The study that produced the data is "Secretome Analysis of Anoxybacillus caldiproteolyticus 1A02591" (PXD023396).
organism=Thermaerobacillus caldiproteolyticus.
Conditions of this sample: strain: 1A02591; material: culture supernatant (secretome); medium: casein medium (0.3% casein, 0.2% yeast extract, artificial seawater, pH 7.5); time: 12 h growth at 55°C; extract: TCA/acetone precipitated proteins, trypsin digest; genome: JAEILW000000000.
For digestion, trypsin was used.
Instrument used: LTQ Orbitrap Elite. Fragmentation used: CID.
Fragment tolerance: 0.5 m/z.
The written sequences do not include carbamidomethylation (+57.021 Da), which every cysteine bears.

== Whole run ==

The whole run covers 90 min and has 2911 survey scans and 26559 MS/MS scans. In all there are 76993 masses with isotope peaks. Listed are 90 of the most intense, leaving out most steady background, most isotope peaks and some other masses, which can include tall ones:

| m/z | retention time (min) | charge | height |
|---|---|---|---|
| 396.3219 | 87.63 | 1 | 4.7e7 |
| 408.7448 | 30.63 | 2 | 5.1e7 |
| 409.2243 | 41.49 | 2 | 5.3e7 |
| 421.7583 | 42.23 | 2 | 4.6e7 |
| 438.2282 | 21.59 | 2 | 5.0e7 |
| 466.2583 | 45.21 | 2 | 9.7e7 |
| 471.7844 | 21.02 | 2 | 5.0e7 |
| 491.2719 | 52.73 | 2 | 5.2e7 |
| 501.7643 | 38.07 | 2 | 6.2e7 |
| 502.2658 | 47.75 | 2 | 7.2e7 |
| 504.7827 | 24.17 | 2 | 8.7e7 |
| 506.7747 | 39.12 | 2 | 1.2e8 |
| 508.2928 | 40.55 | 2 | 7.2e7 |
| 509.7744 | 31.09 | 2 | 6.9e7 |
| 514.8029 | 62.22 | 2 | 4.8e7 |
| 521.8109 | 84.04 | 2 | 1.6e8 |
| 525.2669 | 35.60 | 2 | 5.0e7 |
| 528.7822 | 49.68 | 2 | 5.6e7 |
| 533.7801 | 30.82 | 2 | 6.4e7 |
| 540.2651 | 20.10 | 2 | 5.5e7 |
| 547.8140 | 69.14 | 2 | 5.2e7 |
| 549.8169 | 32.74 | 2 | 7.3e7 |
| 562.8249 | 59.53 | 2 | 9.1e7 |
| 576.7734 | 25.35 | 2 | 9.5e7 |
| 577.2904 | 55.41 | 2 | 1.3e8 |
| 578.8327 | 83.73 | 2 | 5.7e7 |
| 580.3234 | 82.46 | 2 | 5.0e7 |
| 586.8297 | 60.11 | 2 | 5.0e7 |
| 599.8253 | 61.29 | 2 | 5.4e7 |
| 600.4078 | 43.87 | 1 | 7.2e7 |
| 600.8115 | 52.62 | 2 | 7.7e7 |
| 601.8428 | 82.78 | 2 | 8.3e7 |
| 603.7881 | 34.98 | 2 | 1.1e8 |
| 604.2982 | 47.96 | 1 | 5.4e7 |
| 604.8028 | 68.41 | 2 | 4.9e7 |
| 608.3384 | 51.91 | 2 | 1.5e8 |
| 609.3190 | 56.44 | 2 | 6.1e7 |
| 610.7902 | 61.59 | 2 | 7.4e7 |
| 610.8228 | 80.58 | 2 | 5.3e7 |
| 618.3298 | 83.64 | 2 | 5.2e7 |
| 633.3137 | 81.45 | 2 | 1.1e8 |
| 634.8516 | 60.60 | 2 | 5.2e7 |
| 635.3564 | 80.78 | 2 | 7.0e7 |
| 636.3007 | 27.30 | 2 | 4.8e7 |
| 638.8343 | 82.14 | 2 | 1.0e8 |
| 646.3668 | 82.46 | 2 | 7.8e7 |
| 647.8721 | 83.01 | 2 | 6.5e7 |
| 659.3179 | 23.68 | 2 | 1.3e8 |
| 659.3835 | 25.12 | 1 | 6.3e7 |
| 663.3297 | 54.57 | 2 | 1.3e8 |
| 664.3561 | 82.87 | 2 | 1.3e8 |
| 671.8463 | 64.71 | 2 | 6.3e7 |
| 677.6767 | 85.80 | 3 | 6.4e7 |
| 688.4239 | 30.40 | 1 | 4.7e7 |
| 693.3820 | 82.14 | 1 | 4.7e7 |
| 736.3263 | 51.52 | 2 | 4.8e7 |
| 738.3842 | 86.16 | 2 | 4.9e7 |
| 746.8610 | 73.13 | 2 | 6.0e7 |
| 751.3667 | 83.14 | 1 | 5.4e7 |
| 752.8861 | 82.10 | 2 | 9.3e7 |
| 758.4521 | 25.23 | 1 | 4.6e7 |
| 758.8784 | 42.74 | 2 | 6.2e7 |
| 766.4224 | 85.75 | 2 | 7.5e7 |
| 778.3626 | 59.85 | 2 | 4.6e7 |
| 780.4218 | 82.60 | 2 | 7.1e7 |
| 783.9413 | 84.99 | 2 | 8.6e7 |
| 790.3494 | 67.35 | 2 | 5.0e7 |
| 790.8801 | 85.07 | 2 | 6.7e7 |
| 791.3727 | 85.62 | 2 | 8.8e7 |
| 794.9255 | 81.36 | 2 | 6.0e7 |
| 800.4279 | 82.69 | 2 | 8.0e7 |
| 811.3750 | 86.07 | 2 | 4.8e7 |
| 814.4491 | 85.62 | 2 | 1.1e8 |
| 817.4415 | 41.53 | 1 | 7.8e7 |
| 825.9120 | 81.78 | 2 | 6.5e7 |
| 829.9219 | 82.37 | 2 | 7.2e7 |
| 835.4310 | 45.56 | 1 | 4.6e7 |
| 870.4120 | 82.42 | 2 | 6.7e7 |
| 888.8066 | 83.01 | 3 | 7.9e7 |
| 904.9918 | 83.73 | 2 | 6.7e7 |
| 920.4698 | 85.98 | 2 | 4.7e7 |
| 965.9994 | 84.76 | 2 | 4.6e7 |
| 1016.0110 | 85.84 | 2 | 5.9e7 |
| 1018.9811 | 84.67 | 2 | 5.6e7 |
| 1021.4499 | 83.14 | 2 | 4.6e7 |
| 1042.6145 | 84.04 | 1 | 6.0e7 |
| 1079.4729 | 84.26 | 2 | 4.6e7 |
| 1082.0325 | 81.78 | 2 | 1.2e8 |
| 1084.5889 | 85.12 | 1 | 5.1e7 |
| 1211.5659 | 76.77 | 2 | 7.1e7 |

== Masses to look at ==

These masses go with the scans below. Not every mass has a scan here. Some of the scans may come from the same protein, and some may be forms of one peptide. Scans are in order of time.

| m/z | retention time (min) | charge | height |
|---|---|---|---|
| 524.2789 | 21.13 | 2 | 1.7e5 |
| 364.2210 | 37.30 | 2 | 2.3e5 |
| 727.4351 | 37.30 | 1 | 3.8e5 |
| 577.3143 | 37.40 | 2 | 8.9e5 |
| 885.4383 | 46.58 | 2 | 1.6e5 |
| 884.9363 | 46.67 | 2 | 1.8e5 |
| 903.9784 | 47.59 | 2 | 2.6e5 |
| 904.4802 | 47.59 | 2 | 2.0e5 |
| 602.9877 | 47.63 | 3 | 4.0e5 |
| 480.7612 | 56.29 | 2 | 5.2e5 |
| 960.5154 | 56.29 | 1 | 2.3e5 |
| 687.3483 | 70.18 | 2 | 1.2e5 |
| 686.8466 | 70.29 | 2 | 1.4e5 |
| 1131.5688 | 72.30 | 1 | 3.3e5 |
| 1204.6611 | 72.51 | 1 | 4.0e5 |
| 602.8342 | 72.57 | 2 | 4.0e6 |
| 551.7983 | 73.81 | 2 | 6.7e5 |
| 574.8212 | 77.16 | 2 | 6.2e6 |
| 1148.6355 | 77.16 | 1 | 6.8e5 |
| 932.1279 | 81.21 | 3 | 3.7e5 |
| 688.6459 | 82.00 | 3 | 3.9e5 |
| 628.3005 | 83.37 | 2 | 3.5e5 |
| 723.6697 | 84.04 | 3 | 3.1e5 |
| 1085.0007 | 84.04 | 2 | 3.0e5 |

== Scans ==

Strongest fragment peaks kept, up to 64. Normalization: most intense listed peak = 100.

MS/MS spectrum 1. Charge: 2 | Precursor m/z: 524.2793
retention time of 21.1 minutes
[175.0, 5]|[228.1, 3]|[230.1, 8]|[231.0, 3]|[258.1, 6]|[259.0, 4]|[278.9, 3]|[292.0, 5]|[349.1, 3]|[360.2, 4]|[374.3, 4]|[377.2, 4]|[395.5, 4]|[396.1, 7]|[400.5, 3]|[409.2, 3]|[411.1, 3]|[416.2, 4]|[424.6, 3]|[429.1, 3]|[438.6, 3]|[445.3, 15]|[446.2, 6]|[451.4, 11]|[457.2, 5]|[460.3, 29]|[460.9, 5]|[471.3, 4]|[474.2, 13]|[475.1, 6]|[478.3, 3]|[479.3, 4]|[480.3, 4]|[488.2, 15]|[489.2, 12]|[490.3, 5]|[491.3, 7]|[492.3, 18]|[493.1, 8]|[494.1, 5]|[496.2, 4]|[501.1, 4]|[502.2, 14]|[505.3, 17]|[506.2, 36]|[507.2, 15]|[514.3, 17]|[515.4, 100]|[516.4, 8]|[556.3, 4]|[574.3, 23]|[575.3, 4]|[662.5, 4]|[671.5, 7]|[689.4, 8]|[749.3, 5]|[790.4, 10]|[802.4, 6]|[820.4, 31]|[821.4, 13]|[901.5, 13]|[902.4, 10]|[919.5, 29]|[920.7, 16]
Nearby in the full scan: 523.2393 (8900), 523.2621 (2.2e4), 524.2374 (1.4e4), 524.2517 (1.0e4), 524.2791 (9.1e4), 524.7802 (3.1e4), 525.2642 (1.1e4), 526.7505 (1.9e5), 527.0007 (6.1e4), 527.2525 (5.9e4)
Candidate sequences:
  KVANEEMVK | 95%
Protein: Uncharacterized protein YpuA (DUF1002 family) (HNR31_000063, A0A7W0BYD4, Thermaerobacillus caldiproteolyticus)
Ions assigned:
515.4 parent-H2O^2
506.2 y4
820.4 y7
460.3 y8^2
919.5 y8
920.7 y8 isotope
507.2 y4 isotope
488.2 y4-H2O
901.5 b8
821.4 y7 isotope
451.4 b8^2 or y8-H2O^2
671.5 b6
749.3 y6
377.2 y3
360.2 y3-NH3

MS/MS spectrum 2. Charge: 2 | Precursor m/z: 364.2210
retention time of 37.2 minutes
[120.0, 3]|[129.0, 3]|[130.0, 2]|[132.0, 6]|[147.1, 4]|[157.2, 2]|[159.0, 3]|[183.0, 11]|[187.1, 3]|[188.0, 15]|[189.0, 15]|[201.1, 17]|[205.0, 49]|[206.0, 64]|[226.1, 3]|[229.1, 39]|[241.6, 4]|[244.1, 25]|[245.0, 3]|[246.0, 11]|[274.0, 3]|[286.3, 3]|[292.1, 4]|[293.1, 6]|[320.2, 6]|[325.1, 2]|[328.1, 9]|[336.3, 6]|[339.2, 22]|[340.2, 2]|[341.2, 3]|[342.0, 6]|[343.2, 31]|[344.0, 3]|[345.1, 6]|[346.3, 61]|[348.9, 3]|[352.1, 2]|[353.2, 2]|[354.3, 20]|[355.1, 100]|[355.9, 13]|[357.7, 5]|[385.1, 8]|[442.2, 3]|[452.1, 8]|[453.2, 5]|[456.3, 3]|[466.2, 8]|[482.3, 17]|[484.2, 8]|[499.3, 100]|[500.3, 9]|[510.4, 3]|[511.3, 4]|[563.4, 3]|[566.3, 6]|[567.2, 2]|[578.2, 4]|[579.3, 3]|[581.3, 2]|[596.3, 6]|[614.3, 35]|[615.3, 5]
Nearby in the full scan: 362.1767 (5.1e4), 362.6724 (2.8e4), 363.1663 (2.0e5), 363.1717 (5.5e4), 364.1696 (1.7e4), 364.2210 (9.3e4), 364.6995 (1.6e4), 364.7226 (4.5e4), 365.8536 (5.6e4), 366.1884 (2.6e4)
Candidate sequences:
  LDGVVPK | 99%
Protein: Uncharacterized protein YpuA (DUF1002 family) (HNR31_000063, A0A7W0BYD4, Thermaerobacillus caldiproteolyticus)
Ions assigned:
499.3 y5
355.1 parent-H2O^2
229.1 b2
614.3 y6
343.2 y3
244.1 y2
201.1 a2
482.3 y5-NH3
500.3 y5 isotope
484.2 b5
385.1 b4
466.2 b5-H2O
596.3 y6-H2O
615.3 y6 isotope
147.1 y1
442.2 y4
563.4 b6-H2O
129.0 y1-H2O
581.3 b6

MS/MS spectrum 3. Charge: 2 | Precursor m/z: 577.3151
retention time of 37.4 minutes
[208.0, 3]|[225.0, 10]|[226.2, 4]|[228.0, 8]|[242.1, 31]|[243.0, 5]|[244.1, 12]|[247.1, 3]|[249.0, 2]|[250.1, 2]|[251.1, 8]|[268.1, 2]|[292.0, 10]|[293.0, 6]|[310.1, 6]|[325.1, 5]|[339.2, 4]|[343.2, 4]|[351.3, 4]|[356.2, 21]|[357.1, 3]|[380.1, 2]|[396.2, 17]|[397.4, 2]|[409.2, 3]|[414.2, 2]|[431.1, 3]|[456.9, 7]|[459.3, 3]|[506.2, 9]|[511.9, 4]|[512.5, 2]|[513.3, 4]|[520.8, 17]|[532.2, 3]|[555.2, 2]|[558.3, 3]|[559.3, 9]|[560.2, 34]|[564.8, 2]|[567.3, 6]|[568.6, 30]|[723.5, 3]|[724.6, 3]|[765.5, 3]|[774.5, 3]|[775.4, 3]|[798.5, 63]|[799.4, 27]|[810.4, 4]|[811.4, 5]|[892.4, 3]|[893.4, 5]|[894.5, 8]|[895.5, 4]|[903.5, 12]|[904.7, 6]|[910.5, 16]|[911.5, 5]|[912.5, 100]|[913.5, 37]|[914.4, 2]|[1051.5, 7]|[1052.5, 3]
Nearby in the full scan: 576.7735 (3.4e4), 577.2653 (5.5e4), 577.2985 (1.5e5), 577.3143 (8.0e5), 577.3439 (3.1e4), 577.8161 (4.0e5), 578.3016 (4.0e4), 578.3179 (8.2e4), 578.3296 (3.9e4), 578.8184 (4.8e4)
Candidate sequences:
  IQNPETQVPK | 99%
Protein: Spore coat protein CotF (HNR31_002466, A0A7W0BYG6, Thermaerobacillus caldiproteolyticus)
Ions assigned:
912.5 y8
798.5 y7
913.5 y8 isotope
242.1 b2
568.6 parent-H2O^2
799.4 y7 isotope
356.2 b3
520.8 y9^2
910.5 b8
244.1 y2
225.0 b2-NH3
894.5 y8-H2O
893.4 b8-NH3
811.4 b7
911.5 b8 isotope
343.2 y3
339.2 b3-NH3
892.4 b8-H2O
357.1 b3 isotope

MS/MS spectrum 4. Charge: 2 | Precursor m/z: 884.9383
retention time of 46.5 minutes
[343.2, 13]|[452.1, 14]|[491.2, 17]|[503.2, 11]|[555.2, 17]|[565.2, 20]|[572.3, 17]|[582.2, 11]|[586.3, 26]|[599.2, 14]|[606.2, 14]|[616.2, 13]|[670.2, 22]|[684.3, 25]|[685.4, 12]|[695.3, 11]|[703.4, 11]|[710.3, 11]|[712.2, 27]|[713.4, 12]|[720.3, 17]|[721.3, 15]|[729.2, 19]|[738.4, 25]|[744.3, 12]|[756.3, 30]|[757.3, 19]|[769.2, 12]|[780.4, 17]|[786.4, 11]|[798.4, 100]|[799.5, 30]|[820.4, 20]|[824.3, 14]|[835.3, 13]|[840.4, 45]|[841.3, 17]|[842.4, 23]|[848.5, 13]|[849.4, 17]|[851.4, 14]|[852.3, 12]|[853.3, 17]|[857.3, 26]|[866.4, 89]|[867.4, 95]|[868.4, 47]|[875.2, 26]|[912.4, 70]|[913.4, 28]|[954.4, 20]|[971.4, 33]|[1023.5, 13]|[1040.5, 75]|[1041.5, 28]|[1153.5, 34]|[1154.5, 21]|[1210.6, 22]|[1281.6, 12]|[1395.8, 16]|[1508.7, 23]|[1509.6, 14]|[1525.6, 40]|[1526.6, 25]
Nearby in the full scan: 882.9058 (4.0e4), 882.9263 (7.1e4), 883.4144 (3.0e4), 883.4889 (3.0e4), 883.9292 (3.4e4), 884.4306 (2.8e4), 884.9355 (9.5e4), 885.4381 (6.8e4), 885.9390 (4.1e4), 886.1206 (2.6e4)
Against scan 3, the neutral mass is about 615.25 Da heavier. Recurring here: that scan's y3, y7 and y8. Shifted by that mass: scan 3's b2 to 857.3 (b7 here), b3 to 971.4 (b8 here), b8 to 1525.6 (b13 here).
Candidate sequences:
  MNQNQIQNPETQVPK | 99%
Protein: Spore coat protein CotF (HNR31_002466, A0A7W0BYG6, Thermaerobacillus caldiproteolyticus)
Ions assigned:
798.4 y7
1040.5 y9
912.4 y8
1525.6 b13
1153.5 y10
971.4 b8
799.5 y7 isotope
1041.5 y9 isotope
913.4 y8 isotope
712.2 b6-NH3
857.3 b7
684.3 y6-NH3
1526.6 b13 isotope
1154.5 y10 isotope
954.4 b8-NH3
729.2 b6
780.4 y7-H2O
572.3 y5
1395.8 y12
599.2 b5-NH3
616.2 b5
1023.5 y9-NH3
343.2 y3
713.4 b6-NH3 isotope
685.4 y6-NH3 isotope
1281.6 y11

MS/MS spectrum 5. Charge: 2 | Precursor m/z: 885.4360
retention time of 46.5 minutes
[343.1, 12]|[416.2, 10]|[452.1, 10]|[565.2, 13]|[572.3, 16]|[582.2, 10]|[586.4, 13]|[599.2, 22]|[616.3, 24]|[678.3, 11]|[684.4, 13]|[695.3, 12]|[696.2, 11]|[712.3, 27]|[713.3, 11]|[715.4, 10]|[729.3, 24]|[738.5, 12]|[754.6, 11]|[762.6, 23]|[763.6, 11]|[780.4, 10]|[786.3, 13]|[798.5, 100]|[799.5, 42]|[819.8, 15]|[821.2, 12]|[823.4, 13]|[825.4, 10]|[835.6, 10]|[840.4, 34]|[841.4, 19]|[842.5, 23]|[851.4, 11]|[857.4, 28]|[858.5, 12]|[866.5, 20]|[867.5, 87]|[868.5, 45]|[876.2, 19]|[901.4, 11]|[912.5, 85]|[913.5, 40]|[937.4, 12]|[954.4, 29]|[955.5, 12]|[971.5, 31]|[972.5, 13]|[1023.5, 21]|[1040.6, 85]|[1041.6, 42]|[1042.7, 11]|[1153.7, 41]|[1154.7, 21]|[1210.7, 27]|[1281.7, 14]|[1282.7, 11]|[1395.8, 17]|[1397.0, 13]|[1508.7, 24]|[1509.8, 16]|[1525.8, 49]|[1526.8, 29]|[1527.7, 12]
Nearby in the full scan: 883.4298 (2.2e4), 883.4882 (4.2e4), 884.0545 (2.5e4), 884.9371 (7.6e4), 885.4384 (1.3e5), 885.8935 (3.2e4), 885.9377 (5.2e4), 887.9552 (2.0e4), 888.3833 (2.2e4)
Candidate sequences:
  MNQNQIQNPETQVPK with an M+1 precursor | 95%
Protein: Spore coat protein CotF (HNR31_002466, A0A7W0BYG6, Thermaerobacillus caldiproteolyticus)
Ions assigned:
798.5 y7
1040.6 y9
912.5 y8
1525.8 b13
1041.6 y9 isotope
799.5 y7 isotope
1153.7 y10
913.5 y8 isotope
840.4 b7-NH3
971.5 b8
1526.8 b13 isotope
954.4 b8-NH3
857.4 b7
712.3 b6-NH3
1508.7 b13-NH3
616.3 b5
729.3 b6
762.6 y13^2
599.2 b5-NH3
1154.7 y10 isotope
1023.5 y9-NH3
876.2 parent-H2O^2
841.4 b7-NH3 isotope
1395.8 y12
572.3 y5
1509.8 b13-NH3 isotope
1281.7 y11
972.5 b8 isotope
684.4 y6-NH3
955.5 b8-NH3 isotope
343.1 y3
858.5 b7 isotope
713.3 b6-NH3 isotope
1282.7 y11 isotope

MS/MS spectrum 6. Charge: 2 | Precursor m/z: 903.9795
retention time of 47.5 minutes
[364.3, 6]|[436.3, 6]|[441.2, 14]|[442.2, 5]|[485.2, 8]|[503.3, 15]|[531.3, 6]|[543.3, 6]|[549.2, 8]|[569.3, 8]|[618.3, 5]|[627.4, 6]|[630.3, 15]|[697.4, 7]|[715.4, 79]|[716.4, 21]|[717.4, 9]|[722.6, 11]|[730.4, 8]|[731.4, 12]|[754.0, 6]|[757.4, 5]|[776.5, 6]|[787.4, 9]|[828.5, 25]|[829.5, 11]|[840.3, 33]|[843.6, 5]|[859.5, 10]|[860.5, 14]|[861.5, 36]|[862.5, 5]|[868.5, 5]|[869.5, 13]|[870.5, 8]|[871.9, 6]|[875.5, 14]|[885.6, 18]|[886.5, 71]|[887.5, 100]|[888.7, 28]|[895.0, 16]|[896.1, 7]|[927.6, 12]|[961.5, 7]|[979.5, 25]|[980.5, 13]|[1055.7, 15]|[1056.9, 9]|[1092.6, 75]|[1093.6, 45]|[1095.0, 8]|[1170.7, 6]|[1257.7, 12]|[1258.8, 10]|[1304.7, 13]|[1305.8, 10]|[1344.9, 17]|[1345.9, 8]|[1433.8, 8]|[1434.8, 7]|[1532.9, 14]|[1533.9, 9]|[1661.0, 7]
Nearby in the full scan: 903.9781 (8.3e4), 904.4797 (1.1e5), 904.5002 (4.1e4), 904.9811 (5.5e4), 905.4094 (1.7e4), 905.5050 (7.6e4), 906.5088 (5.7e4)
Candidate sequences:
  AYEVSSDKVIPDEVKK | 99%
Protein: Uncharacterized protein YpuA (DUF1002 family) (HNR31_000063, A0A7W0BYD4, Thermaerobacillus caldiproteolyticus)
Ions assigned:
715.4 y6
1092.6 b10
1093.6 b10 isotope
828.5 y7
979.5 b9
716.4 y6 isotope
1344.9 y12
895.0 parent-H2O^2
1055.7 y9
503.3 y4
1532.9 b14
1304.7 b12
980.5 b9 isotope
1257.7 y11
927.6 y8
829.5 y7 isotope
722.6 y13^2
1305.8 b12 isotope
1258.8 y11 isotope
859.5 y15-H2O^2
1533.9 b14 isotope
1345.9 y12 isotope
1433.8 b13
1661.0 b15
697.4 y6-H2O
1434.8 b13 isotope
961.5 b9-H2O
364.3 b3
1170.7 y10
618.3 y5
868.5 y15^2

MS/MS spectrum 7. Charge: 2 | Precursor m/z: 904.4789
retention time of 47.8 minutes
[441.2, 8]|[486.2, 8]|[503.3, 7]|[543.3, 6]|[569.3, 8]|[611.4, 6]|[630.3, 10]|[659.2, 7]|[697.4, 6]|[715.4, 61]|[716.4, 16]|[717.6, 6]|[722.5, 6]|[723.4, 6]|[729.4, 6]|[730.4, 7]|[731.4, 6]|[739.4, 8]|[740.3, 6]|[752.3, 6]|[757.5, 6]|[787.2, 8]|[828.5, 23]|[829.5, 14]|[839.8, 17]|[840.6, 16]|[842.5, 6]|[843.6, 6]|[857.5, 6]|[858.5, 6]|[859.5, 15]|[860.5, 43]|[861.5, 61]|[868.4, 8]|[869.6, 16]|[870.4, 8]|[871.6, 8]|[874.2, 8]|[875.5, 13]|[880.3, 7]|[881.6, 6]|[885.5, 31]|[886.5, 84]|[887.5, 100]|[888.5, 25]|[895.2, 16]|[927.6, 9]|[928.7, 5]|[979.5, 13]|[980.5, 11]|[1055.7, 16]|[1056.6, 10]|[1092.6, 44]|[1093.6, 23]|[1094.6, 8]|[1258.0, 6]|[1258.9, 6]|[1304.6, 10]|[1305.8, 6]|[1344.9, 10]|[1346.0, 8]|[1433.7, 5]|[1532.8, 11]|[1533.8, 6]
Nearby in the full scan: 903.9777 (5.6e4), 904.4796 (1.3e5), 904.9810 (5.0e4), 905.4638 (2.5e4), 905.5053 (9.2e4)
Candidate sequences:
  AYEVSSDKVIPDEVKK with an M+1 precursor | 99%
Protein: Uncharacterized protein YpuA (DUF1002 family) (HNR31_000063, A0A7W0BYD4, Thermaerobacillus caldiproteolyticus)
Ions assigned:
715.4 y6
1092.6 b10
828.5 y7
1093.6 b10 isotope
1055.7 y9
895.2 parent-H2O^2
716.4 y6 isotope
859.5 y15-H2O^2
829.5 y7 isotope
979.5 b9
1532.8 b14
1304.6 b12
1344.9 y12
1056.6 y9 isotope
927.6 y8
1346.0 y12 isotope
868.4 y15^2
503.3 y4
1533.8 b14 isotope
1305.8 b12 isotope
697.4 y6-H2O
752.3 b7
722.5 y13^2
928.7 y8 isotope
1433.7 b13

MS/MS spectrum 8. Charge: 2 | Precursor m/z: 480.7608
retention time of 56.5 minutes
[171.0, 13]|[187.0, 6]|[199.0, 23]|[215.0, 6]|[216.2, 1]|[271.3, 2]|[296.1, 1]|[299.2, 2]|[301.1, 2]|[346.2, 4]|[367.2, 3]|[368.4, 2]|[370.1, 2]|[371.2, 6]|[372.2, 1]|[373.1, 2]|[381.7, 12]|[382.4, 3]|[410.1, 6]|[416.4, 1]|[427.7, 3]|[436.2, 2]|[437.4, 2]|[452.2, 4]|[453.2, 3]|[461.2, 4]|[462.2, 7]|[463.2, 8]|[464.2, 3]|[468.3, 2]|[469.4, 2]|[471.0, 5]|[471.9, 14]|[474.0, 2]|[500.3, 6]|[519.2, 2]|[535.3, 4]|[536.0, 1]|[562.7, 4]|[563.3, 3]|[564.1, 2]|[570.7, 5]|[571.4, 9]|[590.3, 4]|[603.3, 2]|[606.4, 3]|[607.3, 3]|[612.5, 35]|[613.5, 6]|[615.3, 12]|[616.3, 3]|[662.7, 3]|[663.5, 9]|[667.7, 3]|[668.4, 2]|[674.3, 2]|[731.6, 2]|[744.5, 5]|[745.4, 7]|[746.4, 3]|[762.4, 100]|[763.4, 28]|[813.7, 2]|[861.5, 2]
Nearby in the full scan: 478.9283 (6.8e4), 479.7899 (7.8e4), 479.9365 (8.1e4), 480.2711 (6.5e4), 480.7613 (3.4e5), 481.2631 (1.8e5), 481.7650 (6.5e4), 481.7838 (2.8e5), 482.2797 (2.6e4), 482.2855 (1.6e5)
Candidate sequences:
  VVFDEPVR | 99%
Protein: tRNA-specific 2-thiouridylase MnmA (mnmA, A0A7V9Z3W9, Thermaerobacillus caldiproteolyticus)
Ions assigned:
762.4 y6
763.4 y6 isotope
199.0 b2
471.9 parent-H2O^2
171.0 a2
615.3 y5
381.7 y6^2
745.4 y6-NH3
371.2 y3
500.3 y4
744.5 y6-H2O
346.2 b3
590.3 b5
461.2 b4
616.3 y5 isotope
746.4 y6-NH3 isotope
372.2 y3 isotope

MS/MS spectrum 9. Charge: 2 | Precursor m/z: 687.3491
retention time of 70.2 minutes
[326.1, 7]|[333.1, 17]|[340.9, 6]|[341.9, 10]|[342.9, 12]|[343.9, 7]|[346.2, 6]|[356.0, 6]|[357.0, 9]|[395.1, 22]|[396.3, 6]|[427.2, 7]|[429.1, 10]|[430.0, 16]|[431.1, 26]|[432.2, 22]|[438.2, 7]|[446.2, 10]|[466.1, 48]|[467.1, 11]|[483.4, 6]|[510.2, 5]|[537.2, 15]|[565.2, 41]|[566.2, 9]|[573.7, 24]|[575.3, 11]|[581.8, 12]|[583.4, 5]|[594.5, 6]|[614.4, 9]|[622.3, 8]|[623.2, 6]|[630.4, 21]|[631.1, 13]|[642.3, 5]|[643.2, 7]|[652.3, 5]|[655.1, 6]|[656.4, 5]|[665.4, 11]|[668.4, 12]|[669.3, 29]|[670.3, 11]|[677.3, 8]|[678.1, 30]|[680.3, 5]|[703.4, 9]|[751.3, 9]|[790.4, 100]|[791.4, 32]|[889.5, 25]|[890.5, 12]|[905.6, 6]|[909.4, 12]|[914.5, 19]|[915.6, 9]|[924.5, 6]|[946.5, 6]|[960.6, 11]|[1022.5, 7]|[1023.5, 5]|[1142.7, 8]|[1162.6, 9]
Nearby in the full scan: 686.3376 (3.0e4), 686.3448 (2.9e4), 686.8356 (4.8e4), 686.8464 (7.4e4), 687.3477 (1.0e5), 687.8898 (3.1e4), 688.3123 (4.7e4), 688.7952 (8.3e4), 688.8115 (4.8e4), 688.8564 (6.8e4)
Candidate sequences:
  EPWAVSQEISAR with an M+1 precursor | 99%
Protein: methylmalonyl-CoA mutase (HNR31_000134, A0A7V9Z3H5, Thermaerobacillus caldiproteolyticus)
Ions assigned:
790.4 y7
466.1 b4-H2O
565.2 b5-H2O
791.4 y7 isotope
678.1 parent-H2O^2
889.5 y8
573.7 y10^2
395.1 b3-H2O
333.1 y3
909.4 b8-H2O
890.5 y8 isotope
960.6 y9
467.1 b4-H2O isotope
575.3 y5
446.2 y4
703.4 y6
566.2 b5-H2O isotope
622.3 y11^2
1022.5 b9-H2O
396.3 b3-H2O isotope
583.4 b5
642.3 a6
652.3 b6-H2O

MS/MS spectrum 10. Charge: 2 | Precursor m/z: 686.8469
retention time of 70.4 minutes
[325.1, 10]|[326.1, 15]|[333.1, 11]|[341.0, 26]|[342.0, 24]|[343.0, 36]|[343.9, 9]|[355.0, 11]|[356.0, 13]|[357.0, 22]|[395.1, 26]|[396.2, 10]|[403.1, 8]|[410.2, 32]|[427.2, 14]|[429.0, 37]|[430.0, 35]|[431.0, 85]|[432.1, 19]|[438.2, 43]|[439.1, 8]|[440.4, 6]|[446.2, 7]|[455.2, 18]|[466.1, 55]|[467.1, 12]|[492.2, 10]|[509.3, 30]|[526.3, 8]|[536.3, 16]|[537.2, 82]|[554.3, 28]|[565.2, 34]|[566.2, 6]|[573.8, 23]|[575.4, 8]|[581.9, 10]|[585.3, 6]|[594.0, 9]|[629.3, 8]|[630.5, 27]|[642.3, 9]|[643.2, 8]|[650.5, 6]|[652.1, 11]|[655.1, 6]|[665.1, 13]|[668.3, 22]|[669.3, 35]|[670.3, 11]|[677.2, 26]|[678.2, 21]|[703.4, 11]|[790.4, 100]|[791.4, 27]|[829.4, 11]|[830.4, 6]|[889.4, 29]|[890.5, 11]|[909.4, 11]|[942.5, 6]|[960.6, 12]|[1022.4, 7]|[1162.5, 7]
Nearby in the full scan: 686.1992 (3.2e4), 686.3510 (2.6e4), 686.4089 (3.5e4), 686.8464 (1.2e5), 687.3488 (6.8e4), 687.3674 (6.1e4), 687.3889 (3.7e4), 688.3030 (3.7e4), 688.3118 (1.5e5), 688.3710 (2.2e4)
Candidate sequences:
  EPWAVSQEISAR | 99%
Protein: methylmalonyl-CoA mutase (HNR31_000134, A0A7V9Z3H5, Thermaerobacillus caldiproteolyticus)
Ions assigned:
790.4 y7
466.1 b4-H2O
565.2 b5-H2O
889.4 y8
791.4 y7 isotope
395.1 b3-H2O
573.8 y10^2
467.1 b4-H2O isotope
960.6 y9
909.4 b8-H2O
333.1 y3
703.4 y6
890.5 y8 isotope
396.2 b3-H2O isotope
575.4 y5
1022.4 b9-H2O
446.2 y4
566.2 b5-H2O isotope
942.5 y9-H2O

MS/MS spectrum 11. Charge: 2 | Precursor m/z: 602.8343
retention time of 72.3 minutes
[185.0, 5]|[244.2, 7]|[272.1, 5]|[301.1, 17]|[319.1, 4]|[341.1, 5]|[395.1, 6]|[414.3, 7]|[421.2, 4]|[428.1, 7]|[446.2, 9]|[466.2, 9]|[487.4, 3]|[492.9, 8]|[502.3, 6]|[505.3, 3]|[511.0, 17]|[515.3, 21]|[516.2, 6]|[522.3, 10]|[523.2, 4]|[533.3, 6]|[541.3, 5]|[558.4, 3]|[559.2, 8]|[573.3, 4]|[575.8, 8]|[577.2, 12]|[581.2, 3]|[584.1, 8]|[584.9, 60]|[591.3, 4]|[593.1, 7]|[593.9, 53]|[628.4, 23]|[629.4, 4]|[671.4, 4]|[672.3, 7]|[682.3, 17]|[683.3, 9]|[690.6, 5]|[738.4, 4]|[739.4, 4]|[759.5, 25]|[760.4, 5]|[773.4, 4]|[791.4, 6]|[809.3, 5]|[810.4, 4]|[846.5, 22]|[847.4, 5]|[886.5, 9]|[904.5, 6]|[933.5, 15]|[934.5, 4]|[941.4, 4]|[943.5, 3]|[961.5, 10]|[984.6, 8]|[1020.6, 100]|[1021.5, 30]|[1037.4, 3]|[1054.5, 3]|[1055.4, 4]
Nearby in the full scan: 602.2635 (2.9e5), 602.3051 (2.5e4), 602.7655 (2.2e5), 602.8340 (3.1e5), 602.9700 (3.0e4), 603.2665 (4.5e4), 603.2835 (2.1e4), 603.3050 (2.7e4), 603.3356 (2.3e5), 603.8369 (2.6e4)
Candidate sequences:
  AISSSMITIGPK | 99%
Protein: Uncharacterized protein YpuA (DUF1002 family) (HNR31_000063, A0A7W0BYD4, Thermaerobacillus caldiproteolyticus)
Ions assigned:
1020.6 y10
593.9 parent-H2O^2
1021.5 y10 isotope
759.5 y7
628.4 y6
846.5 y8
515.3 y5
301.1 y3
511.0 y10^2
933.5 y9
577.2 b6
961.5 b10
886.5 b9-H2O
446.2 b5
559.2 b6-H2O
414.3 y4
428.1 b5-H2O
672.3 b7-H2O
791.4 b8
904.5 b9
516.2 y5 isotope
760.4 y7 isotope
185.0 b2
847.4 y8 isotope
272.1 b3
341.1 b4-H2O
629.4 y6 isotope
773.4 b8-H2O
934.5 y9 isotope
943.5 b10-H2O

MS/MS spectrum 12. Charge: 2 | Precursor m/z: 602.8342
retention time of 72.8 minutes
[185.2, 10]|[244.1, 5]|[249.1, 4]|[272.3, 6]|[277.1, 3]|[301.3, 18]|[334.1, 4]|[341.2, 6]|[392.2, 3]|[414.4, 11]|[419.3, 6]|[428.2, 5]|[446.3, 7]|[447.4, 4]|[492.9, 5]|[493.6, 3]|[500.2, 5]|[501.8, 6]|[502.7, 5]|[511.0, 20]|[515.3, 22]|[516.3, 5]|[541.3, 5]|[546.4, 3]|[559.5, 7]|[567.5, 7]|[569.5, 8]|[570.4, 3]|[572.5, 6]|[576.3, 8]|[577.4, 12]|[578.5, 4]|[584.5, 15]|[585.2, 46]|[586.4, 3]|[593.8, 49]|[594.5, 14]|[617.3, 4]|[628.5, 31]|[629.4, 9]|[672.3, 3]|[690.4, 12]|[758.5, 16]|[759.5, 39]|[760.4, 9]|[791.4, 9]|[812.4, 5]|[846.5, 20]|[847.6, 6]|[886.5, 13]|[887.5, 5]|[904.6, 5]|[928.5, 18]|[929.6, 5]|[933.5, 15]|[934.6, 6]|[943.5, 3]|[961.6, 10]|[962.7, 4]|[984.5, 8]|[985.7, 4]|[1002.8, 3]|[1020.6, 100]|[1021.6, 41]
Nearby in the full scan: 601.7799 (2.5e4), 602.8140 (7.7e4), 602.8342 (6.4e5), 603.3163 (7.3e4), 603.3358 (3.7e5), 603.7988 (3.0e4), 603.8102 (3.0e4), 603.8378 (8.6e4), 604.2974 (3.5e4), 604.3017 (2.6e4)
Same precursor as scan 11. Recurring here: scan 11's y4, y5, y6, y7, y8, y9, y10 and y10^2.
Candidate sequences:
  AISSSMITIGPK | 99%
Protein: Uncharacterized protein YpuA (DUF1002 family) (HNR31_000063, A0A7W0BYD4, Thermaerobacillus caldiproteolyticus)
Ions assigned:
1020.6 y10
593.8 parent-H2O^2
1021.6 y10 isotope
759.5 y7
628.5 y6
515.3 y5
846.5 y8
511.0 y10^2
301.3 y3
933.5 y9
886.5 b9-H2O
690.4 b7
577.4 b6
414.4 y4
185.2 b2
961.6 b10
760.4 y7 isotope
791.4 b8
629.4 y6 isotope
567.5 y11^2
446.3 b5
934.6 y9 isotope
341.2 b4-H2O
847.6 y8 isotope
272.3 b3
904.6 b9
516.3 y5 isotope
887.5 b9-H2O isotope
428.2 b5-H2O
578.5 b6 isotope
962.7 b10 isotope
672.3 b7-H2O
943.5 b10-H2O

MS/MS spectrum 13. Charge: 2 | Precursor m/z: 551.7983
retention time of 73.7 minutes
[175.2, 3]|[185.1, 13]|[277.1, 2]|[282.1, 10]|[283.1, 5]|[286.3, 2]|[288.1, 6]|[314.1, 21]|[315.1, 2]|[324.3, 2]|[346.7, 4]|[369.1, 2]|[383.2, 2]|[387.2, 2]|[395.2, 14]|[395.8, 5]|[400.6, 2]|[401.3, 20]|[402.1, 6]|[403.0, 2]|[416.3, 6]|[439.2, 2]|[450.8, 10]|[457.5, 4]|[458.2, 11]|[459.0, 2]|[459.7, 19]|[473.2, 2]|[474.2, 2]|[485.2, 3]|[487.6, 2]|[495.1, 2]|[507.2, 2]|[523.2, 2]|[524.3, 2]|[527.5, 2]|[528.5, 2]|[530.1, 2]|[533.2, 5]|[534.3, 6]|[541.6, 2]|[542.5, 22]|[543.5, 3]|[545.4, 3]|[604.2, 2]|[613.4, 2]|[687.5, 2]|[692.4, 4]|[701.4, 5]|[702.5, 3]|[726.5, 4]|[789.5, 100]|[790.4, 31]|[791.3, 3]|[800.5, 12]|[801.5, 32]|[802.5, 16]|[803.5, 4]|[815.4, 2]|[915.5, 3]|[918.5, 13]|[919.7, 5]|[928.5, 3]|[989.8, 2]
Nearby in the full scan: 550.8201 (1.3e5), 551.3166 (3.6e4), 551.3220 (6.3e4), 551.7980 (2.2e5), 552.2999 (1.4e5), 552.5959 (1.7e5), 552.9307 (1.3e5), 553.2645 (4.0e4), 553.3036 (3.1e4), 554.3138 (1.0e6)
Candidate sequences:
  LAEPFEQLR | 99%
Protein: methylmalonyl-CoA mutase (HNR31_000134, A0A7V9Z3H5, Thermaerobacillus caldiproteolyticus)
Ions assigned:
789.5 y6
790.4 y6 isotope
542.5 parent-H2O^2
314.1 b3
459.7 y7^2
395.2 y6^2
185.1 b2
918.5 y7
450.8 y7-H2O^2
416.3 y3
288.1 y2
919.7 y7 isotope
346.7 y5^2
692.4 y5
175.2 y1
545.4 y4
928.5 b8
815.4 b7

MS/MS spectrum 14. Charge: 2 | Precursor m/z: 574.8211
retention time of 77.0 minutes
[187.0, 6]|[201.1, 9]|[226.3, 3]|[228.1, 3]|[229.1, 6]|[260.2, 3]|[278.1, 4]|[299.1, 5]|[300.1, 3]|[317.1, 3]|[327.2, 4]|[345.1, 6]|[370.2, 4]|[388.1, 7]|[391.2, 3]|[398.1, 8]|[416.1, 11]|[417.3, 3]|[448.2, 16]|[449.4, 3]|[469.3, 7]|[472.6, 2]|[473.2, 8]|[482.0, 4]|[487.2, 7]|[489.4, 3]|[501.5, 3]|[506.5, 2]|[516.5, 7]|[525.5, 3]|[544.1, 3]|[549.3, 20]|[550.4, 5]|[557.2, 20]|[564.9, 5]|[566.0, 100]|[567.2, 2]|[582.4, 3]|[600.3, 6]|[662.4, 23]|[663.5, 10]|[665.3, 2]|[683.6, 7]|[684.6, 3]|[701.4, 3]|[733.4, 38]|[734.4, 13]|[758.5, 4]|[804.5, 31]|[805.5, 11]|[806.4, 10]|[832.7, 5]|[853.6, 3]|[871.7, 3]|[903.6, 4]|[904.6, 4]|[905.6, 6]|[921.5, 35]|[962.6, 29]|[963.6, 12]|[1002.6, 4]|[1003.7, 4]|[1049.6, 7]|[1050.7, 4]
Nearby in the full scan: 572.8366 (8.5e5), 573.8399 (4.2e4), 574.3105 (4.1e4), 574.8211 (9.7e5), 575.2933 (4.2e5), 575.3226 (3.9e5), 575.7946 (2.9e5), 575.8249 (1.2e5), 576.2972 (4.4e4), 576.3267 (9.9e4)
Candidate sequences:
  VSGTAALTGLMK | 99%
Protein: Uncharacterized protein YpuA (DUF1002 family) (HNR31_000063, A0A7W0BYD4, Thermaerobacillus caldiproteolyticus)
Ions assigned:
566.0 parent-H2O^2
733.4 y7
804.5 y8
962.6 y10
662.4 y6
549.3 y5
448.2 y4
734.4 y7 isotope
963.6 y10 isotope
416.1 b5
805.5 y8 isotope
663.5 y6 isotope
398.1 b5-H2O
487.2 b6
1049.6 y11
469.3 b6-H2O
388.1 a5
345.1 b4
187.0 b2
600.3 b7
905.6 y9
550.4 y5 isotope
278.1 y2
1002.6 b11
327.2 b4-H2O
1050.7 y11 isotope
758.5 b9
582.4 b7-H2O
260.2 y2-H2O
226.3 b3-H2O
317.1 a4
391.2 y3
417.3 b5 isotope
701.4 b8
449.4 y4 isotope

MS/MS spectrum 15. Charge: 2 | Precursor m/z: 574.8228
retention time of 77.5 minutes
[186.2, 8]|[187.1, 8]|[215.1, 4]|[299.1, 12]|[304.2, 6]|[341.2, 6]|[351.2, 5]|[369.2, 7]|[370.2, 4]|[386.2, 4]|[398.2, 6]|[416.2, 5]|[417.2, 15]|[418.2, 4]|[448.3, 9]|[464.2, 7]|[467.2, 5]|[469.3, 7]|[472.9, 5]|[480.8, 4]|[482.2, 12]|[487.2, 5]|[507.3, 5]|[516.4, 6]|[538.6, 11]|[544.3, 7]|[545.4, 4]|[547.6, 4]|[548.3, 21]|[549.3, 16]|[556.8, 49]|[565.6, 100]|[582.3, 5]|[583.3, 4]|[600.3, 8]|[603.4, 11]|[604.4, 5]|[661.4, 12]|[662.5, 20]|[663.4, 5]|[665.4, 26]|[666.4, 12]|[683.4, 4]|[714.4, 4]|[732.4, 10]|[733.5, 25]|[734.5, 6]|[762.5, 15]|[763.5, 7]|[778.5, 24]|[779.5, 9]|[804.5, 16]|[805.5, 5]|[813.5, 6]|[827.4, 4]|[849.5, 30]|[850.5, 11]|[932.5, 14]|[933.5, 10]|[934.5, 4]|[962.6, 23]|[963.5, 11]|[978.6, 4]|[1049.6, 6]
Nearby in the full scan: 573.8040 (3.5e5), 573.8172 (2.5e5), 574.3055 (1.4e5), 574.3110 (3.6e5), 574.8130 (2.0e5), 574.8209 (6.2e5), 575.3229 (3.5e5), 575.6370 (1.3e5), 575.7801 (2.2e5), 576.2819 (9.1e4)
The same precursor as scan 14. Shared peaks include that scan's b7, y4, y5, y6, y7, y8, y10 and y11.
Candidate sequences:
  VSGTAALTGLMK | 99%
Protein: Uncharacterized protein YpuA (DUF1002 family) (HNR31_000063, A0A7W0BYD4, Thermaerobacillus caldiproteolyticus)
Ions assigned:
565.6 parent-H2O^2
733.5 y7
962.6 y10
662.5 y6
549.3 y5
804.5 y8
963.5 y10 isotope
448.3 y4
600.3 b7
469.3 b6-H2O
398.2 b5-H2O
734.5 y7 isotope
1049.6 y11
582.3 b7-H2O
416.2 b5
487.2 b6
663.4 y6 isotope
805.5 y8 isotope
683.4 b8-H2O

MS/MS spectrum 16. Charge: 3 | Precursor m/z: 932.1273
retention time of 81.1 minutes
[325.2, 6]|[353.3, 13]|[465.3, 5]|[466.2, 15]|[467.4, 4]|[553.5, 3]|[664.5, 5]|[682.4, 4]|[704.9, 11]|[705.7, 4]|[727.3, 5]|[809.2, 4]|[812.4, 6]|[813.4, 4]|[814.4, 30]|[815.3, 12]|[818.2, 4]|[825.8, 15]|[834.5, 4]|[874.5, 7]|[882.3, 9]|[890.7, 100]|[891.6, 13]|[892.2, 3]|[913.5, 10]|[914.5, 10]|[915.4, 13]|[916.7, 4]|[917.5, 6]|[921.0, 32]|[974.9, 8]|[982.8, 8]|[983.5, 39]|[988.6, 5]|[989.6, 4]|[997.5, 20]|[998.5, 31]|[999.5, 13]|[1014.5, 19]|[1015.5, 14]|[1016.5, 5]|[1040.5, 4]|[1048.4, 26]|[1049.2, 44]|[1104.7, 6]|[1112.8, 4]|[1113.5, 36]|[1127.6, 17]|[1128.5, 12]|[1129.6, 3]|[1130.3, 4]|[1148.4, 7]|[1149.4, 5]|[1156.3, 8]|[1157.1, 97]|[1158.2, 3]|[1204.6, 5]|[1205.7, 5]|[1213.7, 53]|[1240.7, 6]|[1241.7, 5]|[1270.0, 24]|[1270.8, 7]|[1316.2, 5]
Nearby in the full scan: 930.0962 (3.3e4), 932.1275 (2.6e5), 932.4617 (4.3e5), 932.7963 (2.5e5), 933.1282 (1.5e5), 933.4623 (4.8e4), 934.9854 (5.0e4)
Candidate sequences:
  QQILSEMNAPENAQIITVSNAEEHK | 99%
Protein: Uncharacterized protein YpuA (DUF1002 family) (HNR31_000063, A0A7W0BYD4, Thermaerobacillus caldiproteolyticus)
Ions assigned:
890.7 y16^2
983.5 y18^2
998.5 b9-NH3
814.4 y7
1048.4 y19^2
1270.0 y23^2
997.5 b9-H2O or y9-NH3
1014.5 y9
1127.6 y10
466.2 b4-NH3
999.5 b9-NH3 isotope
353.3 b3-NH3
1128.5 y10 isotope
815.3 y7 isotope
704.9 b13-H2O^2
913.5 y8
812.4 b7-H2O
1240.7 y11
465.3 b4-H2O
727.3 y6
467.4 b4-NH3 isotope
834.5 b15^2
682.4 b6-NH3

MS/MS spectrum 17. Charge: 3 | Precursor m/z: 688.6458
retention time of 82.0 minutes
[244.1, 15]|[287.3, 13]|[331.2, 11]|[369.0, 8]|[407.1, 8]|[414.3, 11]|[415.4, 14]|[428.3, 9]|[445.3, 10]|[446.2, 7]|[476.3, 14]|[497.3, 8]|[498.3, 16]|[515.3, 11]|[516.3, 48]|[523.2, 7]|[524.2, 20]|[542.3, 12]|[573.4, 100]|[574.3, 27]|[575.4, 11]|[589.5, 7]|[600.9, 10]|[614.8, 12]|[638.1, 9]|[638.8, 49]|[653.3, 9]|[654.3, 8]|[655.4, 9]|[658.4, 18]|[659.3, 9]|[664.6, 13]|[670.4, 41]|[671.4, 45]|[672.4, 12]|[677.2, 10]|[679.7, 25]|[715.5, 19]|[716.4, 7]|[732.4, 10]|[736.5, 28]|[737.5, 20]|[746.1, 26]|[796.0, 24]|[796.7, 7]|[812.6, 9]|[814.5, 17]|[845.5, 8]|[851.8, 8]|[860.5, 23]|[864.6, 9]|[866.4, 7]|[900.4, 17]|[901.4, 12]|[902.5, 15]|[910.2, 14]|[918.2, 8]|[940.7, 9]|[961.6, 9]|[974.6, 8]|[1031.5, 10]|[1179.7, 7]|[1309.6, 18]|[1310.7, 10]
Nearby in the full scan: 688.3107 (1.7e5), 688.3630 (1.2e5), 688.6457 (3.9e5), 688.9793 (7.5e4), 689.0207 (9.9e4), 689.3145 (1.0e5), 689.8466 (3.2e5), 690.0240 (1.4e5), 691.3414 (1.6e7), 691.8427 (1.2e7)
Candidate sequences:
  EDVESLEHMEQYPGFPR with an M+1 precursor | 99%
Protein: methylmalonyl-CoA mutase (HNR31_000134, A0A7V9Z3H5, Thermaerobacillus caldiproteolyticus)
Ions assigned:
573.4 y5
736.5 y6
574.3 y5 isotope
746.1 b12^2
796.0 y13^2
860.5 y14^2
476.3 y4
910.2 y15^2
287.3 y5^2
664.6 b11^2
542.3 b5-H2O
655.4 b6-H2O or b11-H2O^2
864.6 y7
497.3 y8^2
369.0 y6^2

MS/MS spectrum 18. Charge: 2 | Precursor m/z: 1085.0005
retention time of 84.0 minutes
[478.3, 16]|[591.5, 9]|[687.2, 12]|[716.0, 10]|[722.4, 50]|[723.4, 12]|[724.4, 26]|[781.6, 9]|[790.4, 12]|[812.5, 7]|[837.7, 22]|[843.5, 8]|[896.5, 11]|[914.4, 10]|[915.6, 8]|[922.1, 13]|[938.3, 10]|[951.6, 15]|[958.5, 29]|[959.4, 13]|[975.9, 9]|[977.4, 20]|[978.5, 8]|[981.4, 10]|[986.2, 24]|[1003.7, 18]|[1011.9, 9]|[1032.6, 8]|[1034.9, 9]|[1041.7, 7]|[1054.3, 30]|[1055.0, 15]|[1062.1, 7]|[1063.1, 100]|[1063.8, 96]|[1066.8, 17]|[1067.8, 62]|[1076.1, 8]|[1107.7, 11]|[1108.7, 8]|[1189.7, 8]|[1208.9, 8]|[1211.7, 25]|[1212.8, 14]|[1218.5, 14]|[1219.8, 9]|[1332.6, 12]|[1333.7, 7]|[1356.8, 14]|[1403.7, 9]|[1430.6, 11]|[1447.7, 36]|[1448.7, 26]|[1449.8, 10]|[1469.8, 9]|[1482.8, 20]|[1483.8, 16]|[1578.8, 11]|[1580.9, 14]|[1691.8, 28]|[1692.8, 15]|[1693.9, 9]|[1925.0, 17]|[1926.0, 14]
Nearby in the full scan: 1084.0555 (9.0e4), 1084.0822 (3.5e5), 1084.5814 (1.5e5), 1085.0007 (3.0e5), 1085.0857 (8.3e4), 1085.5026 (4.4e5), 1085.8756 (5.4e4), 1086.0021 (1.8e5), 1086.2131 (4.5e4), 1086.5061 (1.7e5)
Candidate sequences:
  TPQMNDRDFLNDMLTTEK | 99%
Protein: Spore coat protein CotF (HNR31_002466, A0A7W0BYG6, Thermaerobacillus caldiproteolyticus)
Ions assigned:
722.4 y6
1447.7 b12
958.5 b8
1691.8 b14
1448.7 b12 isotope
724.4 b12^2
1211.7 y10
986.2 y16^2
1482.8 y12
1483.8 y12 isotope
478.3 y4
951.6 y8
1692.8 b14 isotope
1212.8 y10 isotope
1218.5 b10
922.1 y15^2
959.4 b8 isotope
723.4 y6 isotope
1332.6 b11
1430.6 b12-NH3
1578.8 b13
591.5 y5
843.5 b7
1076.1 parent-H2O^2
1333.7 b11 isotope

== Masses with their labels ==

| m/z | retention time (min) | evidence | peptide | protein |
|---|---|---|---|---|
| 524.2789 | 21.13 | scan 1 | KVANEEMVK | Uncharacterized protein YpuA (DUF1002 family) (A0A7W0BYD4) |
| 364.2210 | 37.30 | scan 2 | LDGVVPK | Uncharacterized protein YpuA (DUF1002 family) (A0A7W0BYD4) |
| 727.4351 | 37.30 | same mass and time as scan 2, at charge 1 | LDGVVPK | Uncharacterized protein YpuA (DUF1002 family) (A0A7W0BYD4) |
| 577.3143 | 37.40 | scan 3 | IQNPETQVPK | Spore coat protein CotF (A0A7W0BYG6) |
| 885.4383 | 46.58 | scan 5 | MNQNQIQNPETQVPK with an M+1 precursor | Spore coat protein CotF (A0A7W0BYG6) |
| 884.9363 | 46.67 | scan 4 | MNQNQIQNPETQVPK | Spore coat protein CotF (A0A7W0BYG6) |
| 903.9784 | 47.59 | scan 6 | AYEVSSDKVIPDEVKK | Uncharacterized protein YpuA (DUF1002 family) (A0A7W0BYD4) |
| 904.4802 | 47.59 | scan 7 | AYEVSSDKVIPDEVKK with an M+1 precursor | Uncharacterized protein YpuA (DUF1002 family) (A0A7W0BYD4) |
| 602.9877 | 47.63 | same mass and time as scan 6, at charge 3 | AYEVSSDKVIPDEVKK | Uncharacterized protein YpuA (DUF1002 family) (A0A7W0BYD4) |
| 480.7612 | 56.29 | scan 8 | VVFDEPVR | mnmA |
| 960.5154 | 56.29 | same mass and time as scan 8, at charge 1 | VVFDEPVR | mnmA |
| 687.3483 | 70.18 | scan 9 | EPWAVSQEISAR with an M+1 precursor | methylmalonyl-CoA mutase (A0A7V9Z3H5) |
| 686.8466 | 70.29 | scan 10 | EPWAVSQEISAR | methylmalonyl-CoA mutase (A0A7V9Z3H5) |
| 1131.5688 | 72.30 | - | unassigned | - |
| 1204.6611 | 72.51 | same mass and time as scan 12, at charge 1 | AISSSMITIGPK | Uncharacterized protein YpuA (DUF1002 family) (A0A7W0BYD4) |
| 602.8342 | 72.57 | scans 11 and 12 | AISSSMITIGPK | Uncharacterized protein YpuA (DUF1002 family) (A0A7W0BYD4) |
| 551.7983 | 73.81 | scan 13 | LAEPFEQLR | methylmalonyl-CoA mutase (A0A7V9Z3H5) |
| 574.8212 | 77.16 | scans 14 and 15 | VSGTAALTGLMK | Uncharacterized protein YpuA (DUF1002 family) (A0A7W0BYD4) |
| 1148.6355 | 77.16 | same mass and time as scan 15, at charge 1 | VSGTAALTGLMK | Uncharacterized protein YpuA (DUF1002 family) (A0A7W0BYD4) |
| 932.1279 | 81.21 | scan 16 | QQILSEMNAPENAQIITVSNAEEHK | Uncharacterized protein YpuA (DUF1002 family) (A0A7W0BYD4) |
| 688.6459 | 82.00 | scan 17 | EDVESLEHMEQYPGFPR with an M+1 precursor | methylmalonyl-CoA mutase (A0A7V9Z3H5) |
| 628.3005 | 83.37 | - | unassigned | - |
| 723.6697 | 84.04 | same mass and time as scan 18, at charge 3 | TPQMNDRDFLNDMLTTEK | Spore coat protein CotF (A0A7W0BYG6) |
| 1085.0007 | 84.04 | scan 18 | TPQMNDRDFLNDMLTTEK | Spore coat protein CotF (A0A7W0BYG6) |

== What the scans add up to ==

- Scans 1, 2, 6, 7, 11, 12, 14, 15 and 16: 6 peptides of Uncharacterized protein YpuA (DUF1002 family) (HNR31_000063, A0A7W0BYD4, Thermaerobacillus caldiproteolyticus). These scans cover residues 44-68, 70-76, 83-94 and 135-170 of its 294 residues.
- Scans 3, 4, 5 and 18: 3 peptides of Spore coat protein CotF (HNR31_002466, A0A7W0BYG6, Thermaerobacillus caldiproteolyticus). These scans cover residues 1-33 of its 110 residues.
- Scans 9, 10, 13 and 17: 3 peptides of methylmalonyl-CoA mutase (HNR31_000134, A0A7V9Z3H5, Thermaerobacillus caldiproteolyticus). These scans cover residues 53-69, 82-93 and 530-538 of its 682 residues.